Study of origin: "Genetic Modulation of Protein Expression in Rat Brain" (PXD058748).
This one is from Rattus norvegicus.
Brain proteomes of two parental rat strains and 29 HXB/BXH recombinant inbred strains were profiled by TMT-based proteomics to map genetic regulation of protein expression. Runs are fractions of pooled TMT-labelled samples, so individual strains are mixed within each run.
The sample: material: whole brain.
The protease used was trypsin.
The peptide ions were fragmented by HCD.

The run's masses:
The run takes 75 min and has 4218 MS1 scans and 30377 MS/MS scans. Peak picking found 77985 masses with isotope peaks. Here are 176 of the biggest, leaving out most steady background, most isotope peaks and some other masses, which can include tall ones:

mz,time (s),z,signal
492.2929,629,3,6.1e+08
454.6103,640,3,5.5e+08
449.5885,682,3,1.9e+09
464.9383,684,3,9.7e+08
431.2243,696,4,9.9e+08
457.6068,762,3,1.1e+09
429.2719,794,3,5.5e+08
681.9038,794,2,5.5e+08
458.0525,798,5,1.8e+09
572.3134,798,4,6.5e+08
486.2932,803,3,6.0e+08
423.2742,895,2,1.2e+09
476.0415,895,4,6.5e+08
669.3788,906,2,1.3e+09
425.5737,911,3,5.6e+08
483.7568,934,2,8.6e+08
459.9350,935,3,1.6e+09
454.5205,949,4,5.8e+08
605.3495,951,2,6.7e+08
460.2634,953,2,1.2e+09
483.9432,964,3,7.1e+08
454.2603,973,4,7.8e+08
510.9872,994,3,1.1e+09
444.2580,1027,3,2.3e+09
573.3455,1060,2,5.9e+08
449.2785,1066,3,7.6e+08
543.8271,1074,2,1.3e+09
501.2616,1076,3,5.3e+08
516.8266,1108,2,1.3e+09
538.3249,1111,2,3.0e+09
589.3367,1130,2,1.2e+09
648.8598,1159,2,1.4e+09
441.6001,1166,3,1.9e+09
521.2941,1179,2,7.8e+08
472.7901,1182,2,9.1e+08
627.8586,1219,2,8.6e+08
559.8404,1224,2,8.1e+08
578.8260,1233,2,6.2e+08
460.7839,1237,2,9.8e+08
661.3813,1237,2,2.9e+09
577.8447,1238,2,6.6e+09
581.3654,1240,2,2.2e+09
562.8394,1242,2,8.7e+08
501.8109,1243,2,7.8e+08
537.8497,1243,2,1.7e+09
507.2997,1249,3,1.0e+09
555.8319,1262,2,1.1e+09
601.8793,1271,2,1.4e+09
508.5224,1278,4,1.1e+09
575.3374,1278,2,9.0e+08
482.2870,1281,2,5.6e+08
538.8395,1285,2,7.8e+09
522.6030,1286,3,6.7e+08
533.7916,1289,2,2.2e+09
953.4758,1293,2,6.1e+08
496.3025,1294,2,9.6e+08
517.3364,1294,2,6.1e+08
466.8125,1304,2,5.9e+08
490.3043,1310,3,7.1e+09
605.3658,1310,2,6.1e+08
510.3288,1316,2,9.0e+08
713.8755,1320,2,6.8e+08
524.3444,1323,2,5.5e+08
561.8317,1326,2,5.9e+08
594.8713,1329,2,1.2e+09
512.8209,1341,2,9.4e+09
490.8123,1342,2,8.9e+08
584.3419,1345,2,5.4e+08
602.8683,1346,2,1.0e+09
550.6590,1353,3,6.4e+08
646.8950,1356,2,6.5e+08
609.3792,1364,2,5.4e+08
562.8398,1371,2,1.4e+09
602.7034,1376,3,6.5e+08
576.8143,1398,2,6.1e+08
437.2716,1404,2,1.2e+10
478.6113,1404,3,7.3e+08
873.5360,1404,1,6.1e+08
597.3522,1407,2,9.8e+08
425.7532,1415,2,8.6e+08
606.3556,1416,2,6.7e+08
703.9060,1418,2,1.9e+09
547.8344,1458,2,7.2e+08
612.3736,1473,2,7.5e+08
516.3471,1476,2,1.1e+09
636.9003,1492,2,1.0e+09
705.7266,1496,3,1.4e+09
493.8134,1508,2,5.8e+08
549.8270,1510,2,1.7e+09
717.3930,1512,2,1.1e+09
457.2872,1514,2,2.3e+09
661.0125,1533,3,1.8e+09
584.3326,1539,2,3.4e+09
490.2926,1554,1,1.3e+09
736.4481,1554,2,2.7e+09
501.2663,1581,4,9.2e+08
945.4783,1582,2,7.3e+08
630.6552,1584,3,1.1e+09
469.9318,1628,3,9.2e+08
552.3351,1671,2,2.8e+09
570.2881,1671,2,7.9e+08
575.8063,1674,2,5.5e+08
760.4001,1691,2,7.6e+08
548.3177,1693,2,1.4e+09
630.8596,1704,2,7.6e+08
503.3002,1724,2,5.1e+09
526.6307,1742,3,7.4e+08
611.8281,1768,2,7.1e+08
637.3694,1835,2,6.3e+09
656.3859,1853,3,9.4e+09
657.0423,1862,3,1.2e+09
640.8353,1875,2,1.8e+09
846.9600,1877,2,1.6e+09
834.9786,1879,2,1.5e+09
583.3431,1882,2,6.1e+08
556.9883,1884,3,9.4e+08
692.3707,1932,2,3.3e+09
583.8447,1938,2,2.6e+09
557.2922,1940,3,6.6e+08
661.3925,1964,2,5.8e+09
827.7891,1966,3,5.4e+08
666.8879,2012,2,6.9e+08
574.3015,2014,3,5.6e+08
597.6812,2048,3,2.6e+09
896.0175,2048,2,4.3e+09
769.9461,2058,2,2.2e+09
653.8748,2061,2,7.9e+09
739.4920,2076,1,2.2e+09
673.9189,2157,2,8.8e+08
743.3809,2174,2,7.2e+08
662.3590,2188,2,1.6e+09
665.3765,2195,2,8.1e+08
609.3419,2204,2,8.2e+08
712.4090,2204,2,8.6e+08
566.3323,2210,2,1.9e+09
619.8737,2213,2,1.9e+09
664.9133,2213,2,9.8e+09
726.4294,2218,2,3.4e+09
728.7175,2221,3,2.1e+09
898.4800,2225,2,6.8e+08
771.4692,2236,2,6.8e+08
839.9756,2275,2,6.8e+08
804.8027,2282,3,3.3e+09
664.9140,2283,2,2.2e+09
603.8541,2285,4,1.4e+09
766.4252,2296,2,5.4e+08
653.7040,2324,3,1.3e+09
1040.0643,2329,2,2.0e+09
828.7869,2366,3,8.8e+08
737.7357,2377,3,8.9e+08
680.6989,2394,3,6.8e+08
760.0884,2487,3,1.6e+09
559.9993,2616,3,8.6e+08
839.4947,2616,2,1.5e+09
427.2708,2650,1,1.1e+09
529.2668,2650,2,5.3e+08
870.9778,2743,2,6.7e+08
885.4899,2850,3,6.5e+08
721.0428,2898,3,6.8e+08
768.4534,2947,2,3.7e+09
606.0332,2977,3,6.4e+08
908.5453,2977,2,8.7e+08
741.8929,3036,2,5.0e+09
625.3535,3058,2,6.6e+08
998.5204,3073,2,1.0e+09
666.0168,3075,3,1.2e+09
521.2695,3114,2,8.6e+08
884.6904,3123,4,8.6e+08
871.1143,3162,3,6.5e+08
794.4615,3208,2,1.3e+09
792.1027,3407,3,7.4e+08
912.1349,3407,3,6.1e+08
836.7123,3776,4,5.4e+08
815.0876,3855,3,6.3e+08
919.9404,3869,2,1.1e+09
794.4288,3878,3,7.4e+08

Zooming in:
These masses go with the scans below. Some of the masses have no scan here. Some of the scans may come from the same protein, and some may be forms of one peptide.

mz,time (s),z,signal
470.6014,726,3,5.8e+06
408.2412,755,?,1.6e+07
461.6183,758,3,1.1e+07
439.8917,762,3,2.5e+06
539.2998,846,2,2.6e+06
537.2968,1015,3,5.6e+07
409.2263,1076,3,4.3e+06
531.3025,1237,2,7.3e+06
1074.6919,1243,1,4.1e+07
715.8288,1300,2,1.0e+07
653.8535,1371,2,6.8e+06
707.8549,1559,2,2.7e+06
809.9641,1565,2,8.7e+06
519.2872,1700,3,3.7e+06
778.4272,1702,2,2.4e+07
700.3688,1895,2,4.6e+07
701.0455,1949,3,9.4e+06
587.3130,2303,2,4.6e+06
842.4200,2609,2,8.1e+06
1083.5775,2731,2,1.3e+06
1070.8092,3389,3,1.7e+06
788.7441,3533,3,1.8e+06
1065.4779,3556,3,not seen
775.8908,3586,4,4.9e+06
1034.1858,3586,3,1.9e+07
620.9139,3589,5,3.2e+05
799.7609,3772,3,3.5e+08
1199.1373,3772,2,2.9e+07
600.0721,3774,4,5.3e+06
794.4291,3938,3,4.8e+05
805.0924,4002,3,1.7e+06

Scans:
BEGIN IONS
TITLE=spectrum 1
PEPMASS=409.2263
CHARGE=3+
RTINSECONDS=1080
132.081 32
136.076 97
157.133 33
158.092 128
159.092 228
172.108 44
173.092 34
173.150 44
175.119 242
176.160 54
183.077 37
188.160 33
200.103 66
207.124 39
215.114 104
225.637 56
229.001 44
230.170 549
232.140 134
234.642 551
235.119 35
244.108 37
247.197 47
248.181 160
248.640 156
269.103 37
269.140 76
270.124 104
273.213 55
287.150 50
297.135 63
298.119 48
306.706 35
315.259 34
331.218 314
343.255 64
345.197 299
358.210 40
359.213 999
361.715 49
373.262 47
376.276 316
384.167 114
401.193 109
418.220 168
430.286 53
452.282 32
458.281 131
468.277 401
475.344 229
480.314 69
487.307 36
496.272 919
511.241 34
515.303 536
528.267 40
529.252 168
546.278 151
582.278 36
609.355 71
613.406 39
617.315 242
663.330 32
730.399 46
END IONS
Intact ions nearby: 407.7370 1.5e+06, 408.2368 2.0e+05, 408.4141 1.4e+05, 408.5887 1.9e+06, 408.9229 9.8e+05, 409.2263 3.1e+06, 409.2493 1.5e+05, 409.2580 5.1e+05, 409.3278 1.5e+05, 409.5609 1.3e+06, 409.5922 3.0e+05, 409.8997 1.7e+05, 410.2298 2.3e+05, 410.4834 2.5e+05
Peak identities:
158.092  y1-NH3
159.092  imm. W
172.108  AQ-CO internal
175.119  y1
200.103  AQ internal
215.114  y2-NH3
230.170  tag ion
232.140  y2
244.108  WG internal
248.640  b2++
331.218  a1
359.213  b1
401.193  y3-NH3
418.220  y3
468.277  a2
496.272  b2
528.267  y4-H2O
529.252  y4-NH3
546.278  y4
609.355  b3
617.315  y5
730.399  y6
Match: [TMT6plex]-EHLAQWGR
Probability correct: 99%
Protein: Active breakpoint cluster region-related protein (Abr, A0A8I6A3Q6)

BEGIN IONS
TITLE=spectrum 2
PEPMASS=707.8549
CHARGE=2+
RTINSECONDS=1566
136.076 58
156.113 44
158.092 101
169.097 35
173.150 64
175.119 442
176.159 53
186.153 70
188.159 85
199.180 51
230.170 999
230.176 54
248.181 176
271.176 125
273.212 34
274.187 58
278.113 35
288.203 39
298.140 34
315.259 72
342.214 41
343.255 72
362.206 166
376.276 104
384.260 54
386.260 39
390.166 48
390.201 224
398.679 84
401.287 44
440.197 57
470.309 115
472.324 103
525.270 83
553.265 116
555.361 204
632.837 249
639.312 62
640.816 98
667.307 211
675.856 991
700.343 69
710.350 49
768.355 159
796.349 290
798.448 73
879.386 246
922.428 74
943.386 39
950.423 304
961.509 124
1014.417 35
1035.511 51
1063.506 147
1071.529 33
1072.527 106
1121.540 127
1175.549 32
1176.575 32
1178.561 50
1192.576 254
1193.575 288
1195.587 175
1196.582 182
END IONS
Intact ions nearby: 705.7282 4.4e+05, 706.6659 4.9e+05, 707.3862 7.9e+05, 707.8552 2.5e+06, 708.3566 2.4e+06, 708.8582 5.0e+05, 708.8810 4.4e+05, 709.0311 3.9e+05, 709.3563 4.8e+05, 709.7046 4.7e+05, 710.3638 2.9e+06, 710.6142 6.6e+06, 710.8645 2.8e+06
Peak identities:
136.076  imm. Y
158.092  y1-NH3
175.119  y1
230.170  tag ion
271.176  y2-NH3
288.203  y2
362.206  a1
384.260  y3-NH3
390.201  b1
401.287  y3
472.324  y4
525.270  a2
553.265  b2
555.361  y5-CH4SO
639.312  a3
667.307  b3
675.856  precursor-CH4SO++
768.355  a4
796.349  b4
798.448  y7-CH4SO
879.386  b5-CH4SO
943.386  b5
950.423  b6-CH4SO
961.509  y8-CH4SO
1014.417  b6
1063.506  b7-CH4SO
Match: [TMT6plex]-C[Carbamidomethyl]YNEM[Oxidation]ALIR
Probability correct: 99%
Protein: (E3-independent) E2 ubiquitin-conjugating enzyme (Ube2o, A0A8I6A0W6)

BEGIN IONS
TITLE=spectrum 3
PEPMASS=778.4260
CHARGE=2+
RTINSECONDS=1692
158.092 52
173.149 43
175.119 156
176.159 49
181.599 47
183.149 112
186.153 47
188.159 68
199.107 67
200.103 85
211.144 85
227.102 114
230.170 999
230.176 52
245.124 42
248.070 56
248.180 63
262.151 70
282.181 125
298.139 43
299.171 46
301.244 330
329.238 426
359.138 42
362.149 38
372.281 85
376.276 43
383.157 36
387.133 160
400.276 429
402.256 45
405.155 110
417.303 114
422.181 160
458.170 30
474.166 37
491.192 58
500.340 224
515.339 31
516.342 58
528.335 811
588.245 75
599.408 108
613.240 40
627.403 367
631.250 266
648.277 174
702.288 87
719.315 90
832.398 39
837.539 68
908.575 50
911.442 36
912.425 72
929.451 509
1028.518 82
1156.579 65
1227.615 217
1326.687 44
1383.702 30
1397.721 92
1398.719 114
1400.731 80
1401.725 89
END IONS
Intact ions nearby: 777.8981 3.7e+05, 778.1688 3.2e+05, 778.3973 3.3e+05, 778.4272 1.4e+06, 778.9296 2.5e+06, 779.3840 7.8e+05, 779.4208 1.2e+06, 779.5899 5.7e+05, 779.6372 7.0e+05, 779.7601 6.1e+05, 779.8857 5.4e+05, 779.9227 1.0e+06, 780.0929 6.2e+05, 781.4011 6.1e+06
Peak identities:
158.092  y1-NH3
175.119  y1
183.149  PL-CO internal
199.107  PE-CO internal
200.103  AQ internal
211.144  PL internal
227.102  PE internal
230.170  tag ion
245.124  y2-NH3
248.070  C[Carbamidomethyl]S internal
262.151  y2
282.181  PLA internal
298.139  APE internal
299.171  AQV internal
301.244  a1
329.238  b1
372.281  a2
387.133  PEC[Carbamidomethyl] internal
400.276  b2
405.155  y3-NH3
422.181  y3
458.170  APEC[Carbamidomethyl] internal
474.166  PEC[Carbamidomethyl]S internal
500.340  a3
528.335  b3
599.408  a4
627.403  b4
631.250  y5-NH3
648.277  y5
702.288  y6-NH3
719.315  y6
832.398  y7
837.539  b6
908.575  b7
911.442  y8-H2O
912.425  y8-NH3
929.451  y8
1028.518  y9
1156.579  y10
1227.615  y11
Match: [TMT6plex]-VAQVPLAPEC[Carbamidomethyl]SR
Probability correct: 99%
Protein: Glypican-1 (Gpc1, P35053)

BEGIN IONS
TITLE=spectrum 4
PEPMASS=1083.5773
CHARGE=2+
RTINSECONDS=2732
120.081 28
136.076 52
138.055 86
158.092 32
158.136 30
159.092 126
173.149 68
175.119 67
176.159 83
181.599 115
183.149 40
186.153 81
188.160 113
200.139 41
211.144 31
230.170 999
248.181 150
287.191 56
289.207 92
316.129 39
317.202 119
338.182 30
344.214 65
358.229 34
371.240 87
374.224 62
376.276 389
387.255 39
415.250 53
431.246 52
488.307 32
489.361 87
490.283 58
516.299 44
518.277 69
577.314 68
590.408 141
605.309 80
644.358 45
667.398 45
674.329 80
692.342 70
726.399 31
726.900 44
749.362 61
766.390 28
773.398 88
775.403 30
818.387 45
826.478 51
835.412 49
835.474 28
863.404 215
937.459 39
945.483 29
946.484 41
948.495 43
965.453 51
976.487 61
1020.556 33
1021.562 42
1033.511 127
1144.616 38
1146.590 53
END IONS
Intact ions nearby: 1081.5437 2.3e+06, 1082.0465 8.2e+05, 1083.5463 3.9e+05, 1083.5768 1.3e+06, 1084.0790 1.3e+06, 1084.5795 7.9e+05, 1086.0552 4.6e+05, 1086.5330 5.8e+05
Peak identities:
159.092  imm. W
230.170  tag ion
289.207  a1
317.202  b1
374.224  b2
376.276  y1
431.246  b3
489.361  y2
490.283  a4
518.277  b4
577.314  a5
590.408  y3
605.309  b5
674.329  b6-H2O
692.342  b6
749.362  b7
835.412  a8
863.404  b8
948.495  a9
976.487  b9
1020.556  y6
1021.562  y6 isotope
1033.511  b10
1146.590  b11
Match: [TMT6plex]-SGGSSSGNLGLWEDTLK[TMT6plex]
Probability correct: 99%
Protein: GRB10 interacting GYF protein 1 (Gigyf1, A0ABK0LD97)
Probably co-isolated: [TMT6plex]-GQTQEATVVLEIYQK[TMT6plex], 2+, precursor 1083.12. Ions: b2 415.250, b3 516.299, b4 644.358, y3 667.398, b5 773.398, b7 945.483

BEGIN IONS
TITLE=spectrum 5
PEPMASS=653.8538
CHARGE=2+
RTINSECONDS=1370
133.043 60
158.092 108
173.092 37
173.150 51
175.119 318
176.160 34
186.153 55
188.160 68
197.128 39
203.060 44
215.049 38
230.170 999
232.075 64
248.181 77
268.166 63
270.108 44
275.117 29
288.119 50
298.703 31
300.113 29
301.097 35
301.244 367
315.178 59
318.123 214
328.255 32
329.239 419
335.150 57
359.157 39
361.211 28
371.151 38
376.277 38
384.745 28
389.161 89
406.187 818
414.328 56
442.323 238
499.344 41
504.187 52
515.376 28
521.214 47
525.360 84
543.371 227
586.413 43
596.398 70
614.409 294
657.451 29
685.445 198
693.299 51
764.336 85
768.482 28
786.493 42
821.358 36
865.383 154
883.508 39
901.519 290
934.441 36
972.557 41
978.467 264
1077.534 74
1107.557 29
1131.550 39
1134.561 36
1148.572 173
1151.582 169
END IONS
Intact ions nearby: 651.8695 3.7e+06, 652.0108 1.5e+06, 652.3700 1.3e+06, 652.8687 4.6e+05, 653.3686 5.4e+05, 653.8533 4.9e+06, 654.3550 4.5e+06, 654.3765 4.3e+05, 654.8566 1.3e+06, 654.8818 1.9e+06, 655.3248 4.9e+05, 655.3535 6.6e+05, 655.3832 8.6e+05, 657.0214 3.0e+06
Peak identities:
133.043  imm. C(cam)
158.092  y1-NH3
173.092  TA internal
175.119  y1
230.170  tag ion
232.075  AC[Carbamidomethyl] internal
270.108  ATD-H2O internal
288.119  ATD internal
301.244  a1
318.123  y2-NH3
329.239  b1
335.150  y2
359.157  AATD internal
389.161  y3-NH3
406.187  y3
414.328  a2
442.323  b2
504.187  y4-NH3
515.376  a3
521.214  y4
525.360  b3-H2O
543.371  b3
586.413  a4
596.398  b4-H2O
614.409  b4
657.451  a5
685.445  b5
693.299  y6
764.336  y7
768.482  b6-H2O
786.493  b6
865.383  y8
883.508  b7-H2O
901.519  b7
972.557  b8
978.467  y9
Match: [TMT6plex]-VLTAATDAC[Carbamidomethyl]R
Probability correct: 99%
Protein: RPTOR independent companion of MTOR, complex 2 (Rictor, A0A8I5ZNG4)

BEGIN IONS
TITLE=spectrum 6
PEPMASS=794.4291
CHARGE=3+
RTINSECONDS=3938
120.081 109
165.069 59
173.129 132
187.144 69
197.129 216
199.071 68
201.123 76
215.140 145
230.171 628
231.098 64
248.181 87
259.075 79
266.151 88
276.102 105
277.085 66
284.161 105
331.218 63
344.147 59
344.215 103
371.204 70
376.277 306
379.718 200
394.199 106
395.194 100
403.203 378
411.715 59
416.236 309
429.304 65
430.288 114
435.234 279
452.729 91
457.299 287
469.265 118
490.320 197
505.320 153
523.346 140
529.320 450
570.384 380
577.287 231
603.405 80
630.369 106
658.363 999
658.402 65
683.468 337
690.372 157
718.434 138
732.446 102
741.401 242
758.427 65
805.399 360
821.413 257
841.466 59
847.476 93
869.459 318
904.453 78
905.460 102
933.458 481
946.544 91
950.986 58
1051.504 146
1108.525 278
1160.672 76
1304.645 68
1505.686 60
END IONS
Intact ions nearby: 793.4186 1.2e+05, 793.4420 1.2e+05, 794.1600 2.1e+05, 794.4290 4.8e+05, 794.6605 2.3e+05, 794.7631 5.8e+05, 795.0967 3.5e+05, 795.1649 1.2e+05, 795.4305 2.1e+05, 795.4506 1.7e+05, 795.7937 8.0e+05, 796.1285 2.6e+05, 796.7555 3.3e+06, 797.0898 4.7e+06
Peak identities:
230.171  tag ion
376.277  y1
490.320  y2
577.287  b3
603.405  y3
690.372  b4
718.434  y4
821.413  b5
847.476  y5
904.453  b6-H2O
946.544  y6
1051.504  b7
1108.525  b8
1160.672  y8
1304.645  b10-H2O
Match: [TMT6plex]-MTDIMTEGITIVEDINK[TMT6plex]
Probability correct: 99%
Protein: Syntaxin-binding protein 1 (Stxbp1, P61765)

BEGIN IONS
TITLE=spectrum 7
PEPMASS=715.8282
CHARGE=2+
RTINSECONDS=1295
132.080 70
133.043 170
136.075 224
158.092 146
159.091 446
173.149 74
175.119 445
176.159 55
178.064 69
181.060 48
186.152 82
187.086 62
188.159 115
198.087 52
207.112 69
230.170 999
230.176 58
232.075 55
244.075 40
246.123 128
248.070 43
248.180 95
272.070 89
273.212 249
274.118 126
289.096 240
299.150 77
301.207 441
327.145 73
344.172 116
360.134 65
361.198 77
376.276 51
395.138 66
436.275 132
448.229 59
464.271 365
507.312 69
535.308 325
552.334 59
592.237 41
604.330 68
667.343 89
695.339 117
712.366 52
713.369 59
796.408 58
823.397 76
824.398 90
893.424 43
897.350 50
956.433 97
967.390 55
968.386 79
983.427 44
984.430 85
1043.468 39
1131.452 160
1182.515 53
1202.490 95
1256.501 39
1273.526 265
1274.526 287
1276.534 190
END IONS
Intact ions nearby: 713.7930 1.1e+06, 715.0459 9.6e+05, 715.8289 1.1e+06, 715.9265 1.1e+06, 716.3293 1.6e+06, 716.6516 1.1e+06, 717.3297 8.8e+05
Peak identities:
133.043  imm. C(cam)
136.075  imm. Y
158.092  y1-NH3
159.091  imm. W
175.119  y1
230.170  tag ion
232.075  AC[Carbamidomethyl] internal
246.123  SW-CO internal
248.070  C[Carbamidomethyl]S internal
273.212  a1
274.118  SW internal
289.096  C[Carbamidomethyl]Q internal
301.207  b1
344.172  y2-NH3
360.134  AC[Carbamidomethyl]Q internal
361.198  y2
395.138  YAC[Carbamidomethyl] internal
436.275  a2
448.229  y3
464.271  b2
507.312  a3
535.308  b3
667.343  a4
695.339  b4
823.397  b5
967.390  y7
983.427  b6
Match: [TMT6plex]-AYAC[Carbamidomethyl]QC[Carbamidomethyl]SWR
Probability correct: 99%
Protein: Cilia- and flagella-associated protein 418 (Cfap418, Q6AY71)

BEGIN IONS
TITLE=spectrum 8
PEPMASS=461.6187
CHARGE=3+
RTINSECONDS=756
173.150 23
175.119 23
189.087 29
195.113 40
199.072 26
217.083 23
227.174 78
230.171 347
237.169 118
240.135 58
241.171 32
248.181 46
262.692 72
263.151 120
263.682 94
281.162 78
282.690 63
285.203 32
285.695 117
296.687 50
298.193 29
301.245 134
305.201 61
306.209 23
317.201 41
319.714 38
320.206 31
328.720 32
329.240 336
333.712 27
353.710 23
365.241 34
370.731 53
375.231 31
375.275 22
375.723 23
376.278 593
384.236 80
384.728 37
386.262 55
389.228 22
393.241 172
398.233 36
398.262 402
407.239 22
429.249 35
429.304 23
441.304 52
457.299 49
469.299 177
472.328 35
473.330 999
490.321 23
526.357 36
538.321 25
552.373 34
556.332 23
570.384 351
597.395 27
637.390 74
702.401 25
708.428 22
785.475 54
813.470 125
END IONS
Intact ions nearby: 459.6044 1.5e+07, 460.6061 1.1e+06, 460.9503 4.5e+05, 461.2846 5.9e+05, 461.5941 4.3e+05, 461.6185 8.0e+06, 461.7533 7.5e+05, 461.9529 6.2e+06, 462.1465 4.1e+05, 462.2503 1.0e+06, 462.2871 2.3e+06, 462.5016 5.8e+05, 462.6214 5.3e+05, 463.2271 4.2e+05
Peak identities:
195.113  PP internal
230.171  tag ion
237.169  y2++
285.695  y3++
301.245  a1
320.206  y4-H2O++
329.240  b1
376.278  y1
384.236  y5-H2O++
384.728  y5-NH3++
393.241  y5++
473.330  y2
552.373  y3-H2O
570.384  y3
708.428  b5-H2O
785.475  y5
813.470  b6
Match: [TMT6plex]-VTAPQSPPK[TMT6plex]
Probability correct: 55%
Not ruled out: something else (45%)
Protein: Mitochondrial nucleoid associated protein 1 (Mtnap1, A0A8I6ADE6), if the peptide is right

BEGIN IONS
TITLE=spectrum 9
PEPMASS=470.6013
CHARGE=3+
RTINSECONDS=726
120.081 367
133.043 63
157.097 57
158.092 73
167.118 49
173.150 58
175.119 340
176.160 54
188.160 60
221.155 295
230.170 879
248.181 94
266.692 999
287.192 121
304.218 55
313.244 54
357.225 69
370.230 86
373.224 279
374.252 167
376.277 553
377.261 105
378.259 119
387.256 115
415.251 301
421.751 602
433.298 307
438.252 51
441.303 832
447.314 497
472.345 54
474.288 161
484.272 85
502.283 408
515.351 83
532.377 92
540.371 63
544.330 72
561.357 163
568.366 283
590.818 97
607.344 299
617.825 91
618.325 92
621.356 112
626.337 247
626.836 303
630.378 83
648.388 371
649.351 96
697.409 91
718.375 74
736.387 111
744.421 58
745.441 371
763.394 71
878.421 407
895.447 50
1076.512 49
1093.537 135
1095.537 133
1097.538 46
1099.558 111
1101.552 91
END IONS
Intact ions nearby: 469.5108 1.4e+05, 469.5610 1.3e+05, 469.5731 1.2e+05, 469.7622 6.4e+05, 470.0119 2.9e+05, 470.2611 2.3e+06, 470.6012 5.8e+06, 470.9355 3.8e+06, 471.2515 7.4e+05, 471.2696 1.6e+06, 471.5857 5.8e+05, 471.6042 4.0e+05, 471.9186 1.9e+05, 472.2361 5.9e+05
Peak identities:
120.081  imm. F
158.092  y1-NH3
175.119  y1
230.170  tag ion
266.692  y2++
287.192  b1
387.256  a2
415.251  b2
474.288  a3
484.272  b3-H2O
502.283  b3
515.351  y2-NH3
532.377  y2
621.356  a4
630.378  y3-NH3
649.351  b4
744.421  y4-NH3
763.394  b5
878.421  b6
Match: [TMT6plex]-GQSFNDK[TMT6plex]R
Probability correct: 99%
Protein: Disks large homolog 1 (Dlg1, A0A0G2K1M2)

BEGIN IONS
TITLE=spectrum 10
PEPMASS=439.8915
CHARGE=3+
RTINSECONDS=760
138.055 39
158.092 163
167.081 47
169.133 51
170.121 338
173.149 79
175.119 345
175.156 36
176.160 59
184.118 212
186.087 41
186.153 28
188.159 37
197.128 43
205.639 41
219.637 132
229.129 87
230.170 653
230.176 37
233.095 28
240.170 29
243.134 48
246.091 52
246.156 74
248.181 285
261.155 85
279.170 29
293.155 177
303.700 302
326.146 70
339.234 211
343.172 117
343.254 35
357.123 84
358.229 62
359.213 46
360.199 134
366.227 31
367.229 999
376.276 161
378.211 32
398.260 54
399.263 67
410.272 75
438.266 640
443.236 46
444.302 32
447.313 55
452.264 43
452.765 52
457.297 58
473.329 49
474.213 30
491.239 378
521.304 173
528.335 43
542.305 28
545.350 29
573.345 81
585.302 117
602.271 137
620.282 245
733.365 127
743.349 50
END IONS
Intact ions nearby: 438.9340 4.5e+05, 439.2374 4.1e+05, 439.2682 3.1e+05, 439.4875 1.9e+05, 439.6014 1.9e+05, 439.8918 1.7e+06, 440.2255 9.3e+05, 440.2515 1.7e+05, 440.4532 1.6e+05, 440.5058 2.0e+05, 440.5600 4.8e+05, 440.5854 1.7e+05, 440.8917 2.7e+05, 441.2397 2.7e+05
Peak identities:
158.092  y1-NH3
175.119  y1
184.118  b1++
186.087  NA internal
219.637  b2++
229.129  y2-NH3
230.170  tag ion
243.134  LE internal
246.091  MN internal
246.156  y2
293.155  b3++
339.234  a1
343.172  y3-NH3
360.199  y3
367.229  b1
410.272  a2
438.266  b2
474.213  y4-NH3
491.239  y4
521.304  b3-CH4SO
585.302  b3
602.271  y5-H2O
620.282  y5
733.365  y6
Match: [TMT6plex]-HAM[Oxidation]LEMNAR
Probability correct: 99%
Protein: Citron rho-interacting kinase (Cit, E9PSL7)

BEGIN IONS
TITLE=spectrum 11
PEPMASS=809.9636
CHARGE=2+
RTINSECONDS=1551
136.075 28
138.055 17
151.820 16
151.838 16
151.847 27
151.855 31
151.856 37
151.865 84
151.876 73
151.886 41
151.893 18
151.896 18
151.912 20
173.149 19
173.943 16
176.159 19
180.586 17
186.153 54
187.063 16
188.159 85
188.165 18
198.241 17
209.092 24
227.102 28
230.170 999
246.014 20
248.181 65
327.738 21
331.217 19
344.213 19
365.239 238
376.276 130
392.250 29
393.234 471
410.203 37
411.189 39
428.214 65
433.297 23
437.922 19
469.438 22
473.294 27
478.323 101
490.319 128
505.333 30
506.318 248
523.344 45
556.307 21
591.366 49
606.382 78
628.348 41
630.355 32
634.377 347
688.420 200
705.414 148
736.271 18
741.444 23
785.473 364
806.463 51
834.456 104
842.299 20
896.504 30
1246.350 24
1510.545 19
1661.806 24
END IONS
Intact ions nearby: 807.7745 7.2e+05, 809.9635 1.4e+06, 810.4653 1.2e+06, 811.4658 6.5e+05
Peak identities:
136.075  imm. Y
209.092  EP-H2O internal
227.102  EP internal
230.170  tag ion
365.239  a1
376.276  y1
393.234  b1
410.203  PPTN internal
473.294  y2-NH3
478.323  a2
490.319  y2
506.318  b2
591.366  y3
606.382  a3
634.377  b3
688.420  y4
705.414  b4
785.473  y5
806.463  a5
834.456  b5
896.504  y6-H2O
Match: [TMT6plex]-YIQAEPPTNK[TMT6plex]
Probability correct: 99%
Protein: SWI/SNF related, matrix associated, actin dependent regulator of chromatin, subfamily c, member 2 (Smarcc2, D4A510)

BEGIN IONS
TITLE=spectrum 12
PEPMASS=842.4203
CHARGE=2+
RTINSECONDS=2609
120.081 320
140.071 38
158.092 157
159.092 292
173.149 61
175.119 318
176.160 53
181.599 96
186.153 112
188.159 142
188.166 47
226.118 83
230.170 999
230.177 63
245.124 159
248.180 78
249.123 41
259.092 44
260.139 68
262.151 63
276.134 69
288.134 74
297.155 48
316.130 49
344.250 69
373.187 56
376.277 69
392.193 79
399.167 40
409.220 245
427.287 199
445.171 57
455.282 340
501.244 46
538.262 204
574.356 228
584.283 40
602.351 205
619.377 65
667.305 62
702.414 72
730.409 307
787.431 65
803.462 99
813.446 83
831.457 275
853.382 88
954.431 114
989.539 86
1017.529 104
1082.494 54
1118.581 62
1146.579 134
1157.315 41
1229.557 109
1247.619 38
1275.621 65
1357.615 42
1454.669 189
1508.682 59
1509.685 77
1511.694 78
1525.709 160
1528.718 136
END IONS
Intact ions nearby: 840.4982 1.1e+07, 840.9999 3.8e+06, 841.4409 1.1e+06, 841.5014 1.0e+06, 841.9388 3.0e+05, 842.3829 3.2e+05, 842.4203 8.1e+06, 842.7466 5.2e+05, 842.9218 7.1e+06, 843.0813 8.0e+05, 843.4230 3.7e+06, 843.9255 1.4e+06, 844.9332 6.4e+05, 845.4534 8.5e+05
Peak identities:
120.081  imm. F
158.092  y1-NH3
159.092  imm. W
175.119  y1
230.170  tag ion
245.124  y2-NH3
259.092  EE internal
260.139  TW-CO internal
262.151  y2
276.134  QF internal
288.134  TW internal
316.130  WE internal
392.193  y3-NH3
409.220  y3
427.287  a2
445.171  WEE internal
455.282  b2
538.262  y4
574.356  a3
602.351  b3
667.305  y5
702.414  a4
730.409  b4
803.462  a5
813.446  b5-H2O
831.457  b5
853.382  y6
954.431  y7
989.539  a6
1017.529  b6
1082.494  y8
1118.581  a7
1146.579  b7
1229.557  y9
1247.619  a8
1275.621  b8
1357.615  y10
Match: [TMT6plex]-PQFQTWEEFSR
Probability correct: 99%
Protein: Signal recognition particle 9 kDa protein (Srp9, A6JGK9)

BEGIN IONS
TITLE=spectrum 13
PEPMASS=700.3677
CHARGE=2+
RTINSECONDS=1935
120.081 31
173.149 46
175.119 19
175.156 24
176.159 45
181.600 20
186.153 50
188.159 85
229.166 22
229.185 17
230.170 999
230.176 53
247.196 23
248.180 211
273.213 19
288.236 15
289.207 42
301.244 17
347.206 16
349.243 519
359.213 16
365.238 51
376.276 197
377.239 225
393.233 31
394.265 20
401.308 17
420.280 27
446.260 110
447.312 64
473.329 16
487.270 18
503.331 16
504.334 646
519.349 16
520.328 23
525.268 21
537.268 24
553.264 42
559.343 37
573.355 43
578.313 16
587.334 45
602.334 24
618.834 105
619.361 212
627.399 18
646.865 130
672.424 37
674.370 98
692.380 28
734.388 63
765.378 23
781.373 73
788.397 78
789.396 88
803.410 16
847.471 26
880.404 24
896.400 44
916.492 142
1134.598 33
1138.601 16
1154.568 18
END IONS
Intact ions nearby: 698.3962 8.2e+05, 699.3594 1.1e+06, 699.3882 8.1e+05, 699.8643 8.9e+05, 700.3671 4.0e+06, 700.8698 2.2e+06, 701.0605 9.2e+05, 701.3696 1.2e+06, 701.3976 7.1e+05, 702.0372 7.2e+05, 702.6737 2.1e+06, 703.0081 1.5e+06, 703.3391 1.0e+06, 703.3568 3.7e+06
Peak identities:
230.170  tag ion
365.238  a1
376.276  y1
393.233  b1
504.334  y2
525.268  a2
553.264  b2
602.334  y3-NH3
619.361  y3
734.388  y4
781.373  b4
847.471  y5
896.400  b5
Match: [TMT6plex]-YC[Carbamidomethyl]LDDQK[TMT6plex]
Probability correct: 99%
Protein: MDM2 binding protein (Mtbp, A0A8I5Y8Y0)

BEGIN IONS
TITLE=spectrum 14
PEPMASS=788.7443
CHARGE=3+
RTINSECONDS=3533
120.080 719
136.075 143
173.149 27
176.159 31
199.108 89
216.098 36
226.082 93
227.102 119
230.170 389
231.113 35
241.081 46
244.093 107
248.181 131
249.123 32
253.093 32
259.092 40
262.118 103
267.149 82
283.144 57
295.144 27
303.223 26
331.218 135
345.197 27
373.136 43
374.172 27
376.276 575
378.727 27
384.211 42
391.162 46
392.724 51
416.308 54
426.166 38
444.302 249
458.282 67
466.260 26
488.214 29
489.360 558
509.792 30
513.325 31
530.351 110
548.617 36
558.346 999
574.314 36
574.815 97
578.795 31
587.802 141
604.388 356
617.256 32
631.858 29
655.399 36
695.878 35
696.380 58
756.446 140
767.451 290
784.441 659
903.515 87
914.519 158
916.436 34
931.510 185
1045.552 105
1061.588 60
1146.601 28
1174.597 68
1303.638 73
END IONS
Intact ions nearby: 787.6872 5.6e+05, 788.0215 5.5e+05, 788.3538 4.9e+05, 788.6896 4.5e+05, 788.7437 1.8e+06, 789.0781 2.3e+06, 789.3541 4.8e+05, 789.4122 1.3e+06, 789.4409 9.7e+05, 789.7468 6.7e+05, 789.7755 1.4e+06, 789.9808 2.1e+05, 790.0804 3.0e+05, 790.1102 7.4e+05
Peak identities:
120.080  imm. F
136.075  imm. Y
199.108  PE-CO internal
216.098  NE-CO internal
226.082  NE-H2O internal
227.102  PE internal
230.170  tag ion
241.081  EE-H2O internal
244.093  NE internal
259.092  EE internal
262.118  FN internal
267.149  FF-CO internal
295.144  FF internal
303.223  a1
331.218  b1
373.136  NEE internal
374.172  PEF internal
376.276  y1
391.162  EFN internal
416.308  a2
426.166  FYD internal
444.302  b2
488.214  NPEF internal
489.360  y2
530.351  a3
558.346  b3
604.388  y3
617.256  PEFNE internal
655.399  b4
756.446  a5
767.451  y4
784.441  b5
903.515  a6
914.519  y5
931.510  b6
1045.552  b7
1061.588  y6
1146.601  a8
1174.597  b8
1303.638  b9
Match: [TMT6plex]-TLNPEFNEEFFYDIK[TMT6plex]
Probability correct: 99%
Protein: Rabphilin-3A (Rph3a, P47709)

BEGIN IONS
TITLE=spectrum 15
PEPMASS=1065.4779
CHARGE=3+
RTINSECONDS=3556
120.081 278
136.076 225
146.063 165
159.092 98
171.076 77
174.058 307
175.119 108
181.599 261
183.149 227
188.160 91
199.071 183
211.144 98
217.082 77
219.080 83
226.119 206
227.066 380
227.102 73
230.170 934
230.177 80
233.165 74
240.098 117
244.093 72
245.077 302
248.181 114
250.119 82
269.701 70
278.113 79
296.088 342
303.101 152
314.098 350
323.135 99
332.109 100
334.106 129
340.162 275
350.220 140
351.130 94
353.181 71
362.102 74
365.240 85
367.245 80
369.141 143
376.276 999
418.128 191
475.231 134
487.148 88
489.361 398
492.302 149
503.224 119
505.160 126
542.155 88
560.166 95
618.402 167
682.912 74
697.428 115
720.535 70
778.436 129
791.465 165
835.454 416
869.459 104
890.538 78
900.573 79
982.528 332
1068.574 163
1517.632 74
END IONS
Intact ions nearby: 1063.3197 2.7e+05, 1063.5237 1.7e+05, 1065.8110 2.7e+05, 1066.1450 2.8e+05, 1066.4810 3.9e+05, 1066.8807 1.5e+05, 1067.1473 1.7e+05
Peak identities:
120.081  imm. F
136.076  imm. Y
146.063  a1
174.058  b1
230.170  tag ion
303.101  b2
314.098  EDS-H2O internal
332.109  EDS internal
334.106  DSM internal
340.162  PQN internal
362.102  DMD internal
367.245  PLR internal
376.276  y1
418.128  b3
487.148  b4-H2O
489.361  y2
503.224  PQNY internal
505.160  b4
618.402  y3
778.436  y4
835.454  y5
982.528  y6
Match: [Acetyl]-MEDSMDMDM[Oxidation]SPLRPQNYLFGC[Carbamidomethyl]ELK[TMT6plex]
Probability correct: 35%
Not ruled out: [Acetyl]-MEDSMDM[Oxidation]DMSPLRPQNYLFGC[Carbamidomethyl]ELK[TMT6plex] (35%); [Acetyl]-MEDSM[Oxidation]DMDMSPLRPQNYLFGC[Carbamidomethyl]ELK[TMT6plex] (20%)
Protein: Nucleophosmin (Npm1, P13084)

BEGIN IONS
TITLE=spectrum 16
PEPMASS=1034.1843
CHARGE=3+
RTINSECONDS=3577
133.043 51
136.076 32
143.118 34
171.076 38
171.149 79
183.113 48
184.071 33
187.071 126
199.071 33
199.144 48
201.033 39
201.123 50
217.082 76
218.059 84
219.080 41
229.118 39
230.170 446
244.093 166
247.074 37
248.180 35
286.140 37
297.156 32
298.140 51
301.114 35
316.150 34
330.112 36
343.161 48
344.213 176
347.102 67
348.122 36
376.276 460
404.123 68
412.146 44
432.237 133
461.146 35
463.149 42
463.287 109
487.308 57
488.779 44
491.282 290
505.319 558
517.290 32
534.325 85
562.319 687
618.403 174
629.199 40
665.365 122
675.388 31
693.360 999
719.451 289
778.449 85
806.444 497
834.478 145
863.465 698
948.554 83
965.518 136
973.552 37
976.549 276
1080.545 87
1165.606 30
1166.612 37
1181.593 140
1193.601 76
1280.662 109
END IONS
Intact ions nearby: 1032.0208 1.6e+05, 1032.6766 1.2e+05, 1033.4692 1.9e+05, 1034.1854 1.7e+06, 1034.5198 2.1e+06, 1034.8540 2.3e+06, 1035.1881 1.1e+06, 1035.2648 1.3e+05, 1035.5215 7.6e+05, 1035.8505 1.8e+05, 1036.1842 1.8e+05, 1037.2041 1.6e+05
Peak identities:
133.043  imm. C(cam)
171.149  VV-CO internal
183.113  VT-H2O internal
187.071  GE internal
199.071  TD-H2O internal
199.144  VV internal
201.123  VT internal
217.082  TD internal
218.059  GC[Carbamidomethyl] internal
219.080  DM-CO internal
229.118  EV internal
230.170  tag ion
244.093  GEG internal
247.074  DM internal
286.140  GEV internal
298.140  VTD-H2O internal
301.114  GEGG internal
316.150  VTD internal
330.112  TDM-H2O internal
343.161  GGEV internal
344.213  b1
347.102  C[Carbamidomethyl]GE internal
348.122  TDM internal
376.276  y1
404.123  GC[Carbamidomethyl]GE internal
463.149  TDMD internal
463.287  a2
487.308  y2-H2O
491.282  b2
505.319  y2
534.325  a3
562.319  b3
618.403  y3
665.365  a4
693.360  b4
719.451  y4
778.449  a5
806.444  b5
834.478  y5
863.465  b6
948.554  a7
965.518  y6
976.549  b7
1080.545  y7
1165.606  a9
1166.612  a9 isotope
1181.593  y8
1193.601  b9
1280.662  y9
Match: [TMT6plex]-NFAMIGLGC[Carbamidomethyl]GEGGEVVVTDMDTIEK[TMT6plex]
Probability correct: 99%
Protein: Ubiquitin-like modifier-activating enzyme 1 (Uba1, Q5U300)

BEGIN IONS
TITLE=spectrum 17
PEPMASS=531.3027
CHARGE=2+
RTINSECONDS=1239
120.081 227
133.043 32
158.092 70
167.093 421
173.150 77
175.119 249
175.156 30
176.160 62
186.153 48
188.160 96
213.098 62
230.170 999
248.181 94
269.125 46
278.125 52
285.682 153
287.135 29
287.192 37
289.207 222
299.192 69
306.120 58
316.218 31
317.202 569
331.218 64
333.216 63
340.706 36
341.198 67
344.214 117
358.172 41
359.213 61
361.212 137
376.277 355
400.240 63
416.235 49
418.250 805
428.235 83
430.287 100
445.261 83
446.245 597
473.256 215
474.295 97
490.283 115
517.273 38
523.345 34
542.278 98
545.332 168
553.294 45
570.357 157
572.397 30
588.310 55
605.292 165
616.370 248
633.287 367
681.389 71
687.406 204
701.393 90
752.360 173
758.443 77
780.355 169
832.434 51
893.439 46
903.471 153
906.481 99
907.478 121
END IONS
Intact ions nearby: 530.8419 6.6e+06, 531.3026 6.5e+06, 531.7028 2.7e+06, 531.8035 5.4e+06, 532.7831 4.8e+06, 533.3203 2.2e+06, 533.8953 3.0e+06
Peak identities:
158.092  y1-NH3
175.119  y1
230.170  tag ion
287.135  y2-NH3
333.216  a1
358.172  y3-NH3
361.212  b1
474.295  b2
517.273  y5
545.332  b3
588.310  y6
616.370  b4
687.406  b5
701.393  y7
758.443  b6
Match: [TMT6plex]-MLAAAAER
Probability correct: 99%
Protein: E3 ubiquitin-protein ligase AMFR (Amfr, A0A0G2K437)

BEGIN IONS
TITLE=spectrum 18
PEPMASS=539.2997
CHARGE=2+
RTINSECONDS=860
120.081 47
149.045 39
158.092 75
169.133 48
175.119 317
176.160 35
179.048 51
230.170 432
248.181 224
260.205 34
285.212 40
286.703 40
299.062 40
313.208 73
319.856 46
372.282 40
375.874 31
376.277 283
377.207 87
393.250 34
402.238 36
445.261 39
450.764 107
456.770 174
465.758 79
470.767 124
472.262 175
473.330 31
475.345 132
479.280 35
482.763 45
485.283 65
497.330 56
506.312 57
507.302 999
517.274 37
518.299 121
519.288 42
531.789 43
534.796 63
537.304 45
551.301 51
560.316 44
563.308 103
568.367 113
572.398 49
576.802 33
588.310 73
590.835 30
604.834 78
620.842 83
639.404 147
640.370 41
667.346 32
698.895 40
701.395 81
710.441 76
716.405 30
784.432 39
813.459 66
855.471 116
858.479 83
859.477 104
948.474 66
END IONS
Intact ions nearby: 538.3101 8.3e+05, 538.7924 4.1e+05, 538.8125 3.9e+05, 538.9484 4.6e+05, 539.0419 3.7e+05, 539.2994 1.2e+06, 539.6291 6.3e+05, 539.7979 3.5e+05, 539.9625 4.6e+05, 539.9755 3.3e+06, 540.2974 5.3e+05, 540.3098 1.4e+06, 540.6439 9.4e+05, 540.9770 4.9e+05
Compared with scan 17, the neutral mass is about 15.99 Da heavier. The peaks in common include that scan's y1, y5, y6 and y7. Moved by the same mass: that scan's b1 to 377.207.
Peak identities:
158.092  y1-NH3
175.119  y1
230.170  tag ion
377.207  b1
497.330  b3-CH4SO
507.302  precursor-CH4SO++
517.274  y5
568.367  b4-CH4SO
588.310  y6
639.404  b5-CH4SO
701.395  y7
710.441  b6-CH4SO
Match: [TMT6plex]-M[Oxidation]LAAAAER
Probability correct: 90%
Protein: E3 ubiquitin-protein ligase AMFR (Amfr, A0A0G2K437)

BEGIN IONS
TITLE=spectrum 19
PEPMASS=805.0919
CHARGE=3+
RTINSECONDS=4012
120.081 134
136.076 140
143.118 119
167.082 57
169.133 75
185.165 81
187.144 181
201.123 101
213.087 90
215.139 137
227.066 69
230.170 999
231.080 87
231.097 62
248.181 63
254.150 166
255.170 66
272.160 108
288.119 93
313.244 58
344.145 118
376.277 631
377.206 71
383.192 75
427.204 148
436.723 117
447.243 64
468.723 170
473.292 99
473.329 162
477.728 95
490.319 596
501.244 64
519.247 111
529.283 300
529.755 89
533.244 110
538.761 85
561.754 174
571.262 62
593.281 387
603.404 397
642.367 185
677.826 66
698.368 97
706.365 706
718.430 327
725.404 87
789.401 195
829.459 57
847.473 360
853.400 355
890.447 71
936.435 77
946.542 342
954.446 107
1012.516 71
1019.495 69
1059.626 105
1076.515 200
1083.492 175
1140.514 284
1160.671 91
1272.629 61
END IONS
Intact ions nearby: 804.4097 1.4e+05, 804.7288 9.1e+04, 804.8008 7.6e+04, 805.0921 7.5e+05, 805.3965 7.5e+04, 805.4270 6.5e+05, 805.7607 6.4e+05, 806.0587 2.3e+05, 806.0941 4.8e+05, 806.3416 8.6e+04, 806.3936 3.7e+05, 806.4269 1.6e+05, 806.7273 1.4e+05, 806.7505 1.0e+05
Against scan 6, this peptide measures about 31.99 Da heavier. The peaks in common include that scan's y1, y2, y3, y4, y5, y6 and y8. Shifted by that mass: scan 6's b5 to 853.400, b7 to 1083.492, b8 to 1140.514.
Peak identities:
187.144  IT-CO internal
213.087  TE-H2O internal
215.139  IT internal
230.170  tag ion
231.097  TE internal
254.150  GIT-H2O internal
272.160  GIT internal
288.119  TEG internal
344.145  VED internal
376.277  y1
377.206  b1
473.292  y2-NH3
490.319  y2
529.283  b3-CH4SO
593.281  b3
603.404  y3
642.367  b4-CH4SO
706.365  b4
718.430  y4
789.401  b5-CH4SO
829.459  y5-H2O
847.473  y5
853.400  b5
890.447  b6-CH4SO
936.435  b6-H2O
946.542  y6
954.446  b6
1019.495  b7-CH4SO
1059.626  y7
1076.515  b8-CH4SO
1083.492  b7
1140.514  b8
1160.671  y8
Match: [TMT6plex]-M[Oxidation]TDIM[Oxidation]TEGITIVEDINK[TMT6plex]
Probability correct: 99%
Protein: Syntaxin-binding protein 1 (Stxbp1, P61765)

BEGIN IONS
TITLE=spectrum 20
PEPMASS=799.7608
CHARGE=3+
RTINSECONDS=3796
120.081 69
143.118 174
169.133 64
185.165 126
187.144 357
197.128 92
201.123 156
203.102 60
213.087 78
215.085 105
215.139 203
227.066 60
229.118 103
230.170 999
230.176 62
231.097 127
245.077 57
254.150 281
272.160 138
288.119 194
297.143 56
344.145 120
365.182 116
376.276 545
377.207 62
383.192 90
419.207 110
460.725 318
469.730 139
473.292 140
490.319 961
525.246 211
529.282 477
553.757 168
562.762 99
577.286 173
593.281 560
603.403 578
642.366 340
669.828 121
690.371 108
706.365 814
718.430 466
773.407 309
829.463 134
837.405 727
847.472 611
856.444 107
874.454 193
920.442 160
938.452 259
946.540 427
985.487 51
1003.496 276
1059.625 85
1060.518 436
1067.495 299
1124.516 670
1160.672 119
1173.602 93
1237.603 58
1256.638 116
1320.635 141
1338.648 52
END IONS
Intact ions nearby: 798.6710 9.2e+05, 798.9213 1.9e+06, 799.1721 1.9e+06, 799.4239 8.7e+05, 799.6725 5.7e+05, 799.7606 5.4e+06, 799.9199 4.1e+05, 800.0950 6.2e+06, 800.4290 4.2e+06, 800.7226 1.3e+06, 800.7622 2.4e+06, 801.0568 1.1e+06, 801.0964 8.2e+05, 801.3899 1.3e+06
Against scan 19, this peptide measures about 15.99 Da lighter. Recurring here: scan 19's y1, y2, y3, y4, y5, y6, y7 and y8. Shifted by that mass: scan 19's b5 to 837.405, b6 to 938.452, b7 to 1067.495, b8 to 1124.516.
Peak identities:
187.144  IT-CO internal
197.128  IT-H2O internal
201.123  DI-CO internal
203.102  TE-CO internal
213.087  TE-H2O internal
215.139  IT internal
227.066  ED-H2O internal
229.118  DI internal
230.170  tag ion
231.097  TE internal
245.077  ED internal
254.150  GIT-H2O internal
272.160  GIT internal
288.119  TEG internal
344.145  VED internal
376.276  y1
377.207  b1
473.292  y2-NH3
490.319  y2
529.282  b3-CH4SO
593.281  b3
603.403  y3
642.366  b4-CH4SO
706.365  b4
718.430  y4
773.407  b5-CH4SO
829.463  y5-H2O
837.405  b5
847.472  y5
874.454  b6-CH4SO
920.442  b6-H2O
938.452  b6
946.540  y6
1003.496  b7-CH4SO
1059.625  y7
1060.518  b8-CH4SO
1067.495  b7
1124.516  b8
1160.672  y8
1173.602  b9-CH4SO
1237.603  b9
1320.635  b10-H2O
1338.648  b10
Match: [TMT6plex]-M[Oxidation]TDIMTEGITIVEDINK[TMT6plex]
Probability correct: 99%
Protein: Syntaxin-binding protein 1 (Stxbp1, P61765)

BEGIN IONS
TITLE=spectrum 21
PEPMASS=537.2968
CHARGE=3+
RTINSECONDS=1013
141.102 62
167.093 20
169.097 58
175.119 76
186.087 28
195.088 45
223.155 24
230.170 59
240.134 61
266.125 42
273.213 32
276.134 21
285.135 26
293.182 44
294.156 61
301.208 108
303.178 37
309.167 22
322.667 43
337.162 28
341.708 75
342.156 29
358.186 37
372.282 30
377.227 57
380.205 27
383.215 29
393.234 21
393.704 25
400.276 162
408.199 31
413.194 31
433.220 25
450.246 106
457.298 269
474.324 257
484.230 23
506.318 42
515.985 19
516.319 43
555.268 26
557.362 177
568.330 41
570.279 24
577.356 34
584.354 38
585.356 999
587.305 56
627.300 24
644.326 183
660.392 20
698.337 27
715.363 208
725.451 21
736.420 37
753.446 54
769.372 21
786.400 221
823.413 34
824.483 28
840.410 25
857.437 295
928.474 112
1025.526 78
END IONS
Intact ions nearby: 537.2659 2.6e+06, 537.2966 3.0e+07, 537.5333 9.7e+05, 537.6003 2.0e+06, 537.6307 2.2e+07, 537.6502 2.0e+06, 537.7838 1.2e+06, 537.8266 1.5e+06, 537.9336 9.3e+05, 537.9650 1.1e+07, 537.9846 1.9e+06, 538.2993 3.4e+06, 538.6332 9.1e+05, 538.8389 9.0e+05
Peak identities:
141.102  PA-CO internal
167.093  GH-CO internal
169.097  PA internal
175.119  y1
186.087  GQ internal
195.088  GH internal
230.170  tag ion
240.134  PAA internal
266.125  AGH internal
273.213  a1
276.134  FQ internal
285.135  HF internal
294.156  y4++
301.208  b1
303.178  y2
322.667  y5++
337.162  AAGH internal
342.156  GHF internal
358.186  y6++
372.282  a2
393.704  y7++
400.276  b2
413.194  HFQ internal
433.220  y3-NH3
450.246  y3
457.298  b3
557.362  a4
568.330  b4-NH3
570.279  y4-NH3
585.356  b4
587.305  y4
627.300  y5-NH3
644.326  y5
698.337  y6-NH3
715.363  y6
725.451  a6
736.420  b6-NH3
753.446  b6
769.372  y7-NH3
786.400  y7
824.483  b7
840.410  y8-NH3
857.437  y8
928.474  y9
1025.526  y10
Match: [TMT6plex]-AVGQPAAAAGHFQR
Probability correct: 99%
Protein: 40-kDa huntingtin-associated protein (F8a1, M0RDU0)

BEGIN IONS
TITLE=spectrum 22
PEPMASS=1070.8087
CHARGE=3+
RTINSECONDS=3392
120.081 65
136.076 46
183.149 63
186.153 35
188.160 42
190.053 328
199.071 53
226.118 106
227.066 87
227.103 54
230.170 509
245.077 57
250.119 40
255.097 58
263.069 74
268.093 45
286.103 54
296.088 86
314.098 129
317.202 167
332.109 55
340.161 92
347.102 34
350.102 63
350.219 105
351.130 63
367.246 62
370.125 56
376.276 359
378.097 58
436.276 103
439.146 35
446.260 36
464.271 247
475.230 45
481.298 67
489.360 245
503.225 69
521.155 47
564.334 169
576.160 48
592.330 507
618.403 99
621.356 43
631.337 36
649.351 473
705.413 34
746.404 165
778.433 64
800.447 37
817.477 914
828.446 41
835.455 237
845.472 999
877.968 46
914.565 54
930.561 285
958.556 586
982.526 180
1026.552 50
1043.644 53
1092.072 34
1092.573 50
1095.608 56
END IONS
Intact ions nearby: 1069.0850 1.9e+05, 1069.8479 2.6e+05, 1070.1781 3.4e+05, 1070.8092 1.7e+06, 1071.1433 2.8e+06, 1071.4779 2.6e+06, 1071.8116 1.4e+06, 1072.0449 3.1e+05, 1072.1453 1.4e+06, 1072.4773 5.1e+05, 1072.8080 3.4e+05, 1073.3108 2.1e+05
Peak identities:
120.081  imm. F
136.076  imm. Y
190.053  b1
230.170  tag ion
255.097  b2-CH4SO
370.125  b3-CH4SO
376.276  y1
489.360  y2
521.155  b4
618.403  y3
778.433  y4
835.455  y5
982.526  y6
1095.608  y7
Match: [Acetyl]-M[Oxidation]EDSM[Oxidation]DMDMSPLRPQNYLFGC[Carbamidomethyl]ELK[TMT6plex]
Probability correct: 35%
Not ruled out: [Acetyl]-M[Oxidation]EDSMDM[Oxidation]DMSPLRPQNYLFGC[Carbamidomethyl]ELK[TMT6plex] (25%); [Acetyl]-M[Oxidation]EDSMDMDM[Oxidation]SPLRPQNYLFGC[Carbamidomethyl]ELK[TMT6plex] (25%)
Protein: Nucleophosmin (Npm1, P13084)

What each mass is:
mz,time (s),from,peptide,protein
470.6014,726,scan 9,[TMT6plex]-GQSFNDK[TMT6plex]R,Dlg1
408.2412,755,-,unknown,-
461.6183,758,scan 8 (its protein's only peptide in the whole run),[TMT6plex]-VTAPQSPPK[TMT6plex] (uncertain),"Mtnap1, if the peptide is right (rests on one peptide)"
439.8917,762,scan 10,[TMT6plex]-HAM[Oxidation]LEMNAR,Cit
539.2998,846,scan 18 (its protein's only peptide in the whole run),[TMT6plex]-M[Oxidation]LAAAAER,Amfr (rests on one peptide)
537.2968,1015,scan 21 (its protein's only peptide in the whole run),[TMT6plex]-AVGQPAAAAGHFQR,F8a1 (rests on one peptide)
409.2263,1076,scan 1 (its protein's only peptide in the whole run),[TMT6plex]-EHLAQWGR,Abr (rests on one peptide)
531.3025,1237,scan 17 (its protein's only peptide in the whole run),[TMT6plex]-MLAAAAER,Amfr (rests on one peptide)
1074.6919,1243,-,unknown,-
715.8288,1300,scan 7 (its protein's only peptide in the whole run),[TMT6plex]-AYAC[Carbamidomethyl]QC[Carbamidomethyl]SWR,Cfap418 (rests on one peptide)
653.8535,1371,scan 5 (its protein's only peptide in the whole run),[TMT6plex]-VLTAATDAC[Carbamidomethyl]R,Rictor (rests on one peptide)
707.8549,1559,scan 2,[TMT6plex]-C[Carbamidomethyl]YNEM[Oxidation]ALIR,Ube2o
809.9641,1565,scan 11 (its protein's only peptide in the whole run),[TMT6plex]-YIQAEPPTNK[TMT6plex],Smarcc2 (rests on one peptide)
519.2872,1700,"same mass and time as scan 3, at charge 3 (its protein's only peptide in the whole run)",[TMT6plex]-VAQVPLAPEC[Carbamidomethyl]SR,Gpc1 (rests on one peptide)
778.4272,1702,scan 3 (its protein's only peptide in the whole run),[TMT6plex]-VAQVPLAPEC[Carbamidomethyl]SR,Gpc1 (rests on one peptide)
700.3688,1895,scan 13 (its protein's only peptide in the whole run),[TMT6plex]-YC[Carbamidomethyl]LDDQK[TMT6plex],Mtbp (rests on one peptide)
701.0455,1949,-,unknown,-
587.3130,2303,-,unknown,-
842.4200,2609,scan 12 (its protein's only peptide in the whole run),[TMT6plex]-PQFQTWEEFSR,Srp9 (rests on one peptide)
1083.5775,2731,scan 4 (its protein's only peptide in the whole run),[TMT6plex]-SGGSSSGNLGLWEDTLK[TMT6plex],Gigyf1 (rests on one peptide)
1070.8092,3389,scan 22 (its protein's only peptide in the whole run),[Acetyl]-M[Oxidation]EDSM[Oxidation]DMDMSPLRPQNYLFGC[Carbamidomethyl]ELK[TMT6plex] (site uncertain),Npm1 (rests on one peptide)
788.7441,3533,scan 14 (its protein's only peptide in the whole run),[TMT6plex]-TLNPEFNEEFFYDIK[TMT6plex],Rph3a (rests on one peptide)
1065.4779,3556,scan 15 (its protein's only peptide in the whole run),[Acetyl]-MEDSMDMDM[Oxidation]SPLRPQNYLFGC[Carbamidomethyl]ELK[TMT6plex] (site uncertain),Npm1 (rests on one peptide)
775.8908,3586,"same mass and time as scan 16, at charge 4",[TMT6plex]-NFAMIGLGC[Carbamidomethyl]GEGGEVVVTDMDTIEK[TMT6plex],Uba1
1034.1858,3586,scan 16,[TMT6plex]-NFAMIGLGC[Carbamidomethyl]GEGGEVVVTDMDTIEK[TMT6plex],Uba1
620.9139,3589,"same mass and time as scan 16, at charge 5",[TMT6plex]-NFAMIGLGC[Carbamidomethyl]GEGGEVVVTDMDTIEK[TMT6plex],Uba1
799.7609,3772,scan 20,[TMT6plex]-M[Oxidation]TDIMTEGITIVEDINK[TMT6plex],Stxbp1
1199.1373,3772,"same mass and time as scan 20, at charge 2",[TMT6plex]-M[Oxidation]TDIMTEGITIVEDINK[TMT6plex],Stxbp1
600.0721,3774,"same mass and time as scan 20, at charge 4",[TMT6plex]-M[Oxidation]TDIMTEGITIVEDINK[TMT6plex],Stxbp1
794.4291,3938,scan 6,[TMT6plex]-MTDIMTEGITIVEDINK[TMT6plex],Stxbp1
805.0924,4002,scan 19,[TMT6plex]-M[Oxidation]TDIM[Oxidation]TEGITIVEDINK[TMT6plex],Stxbp1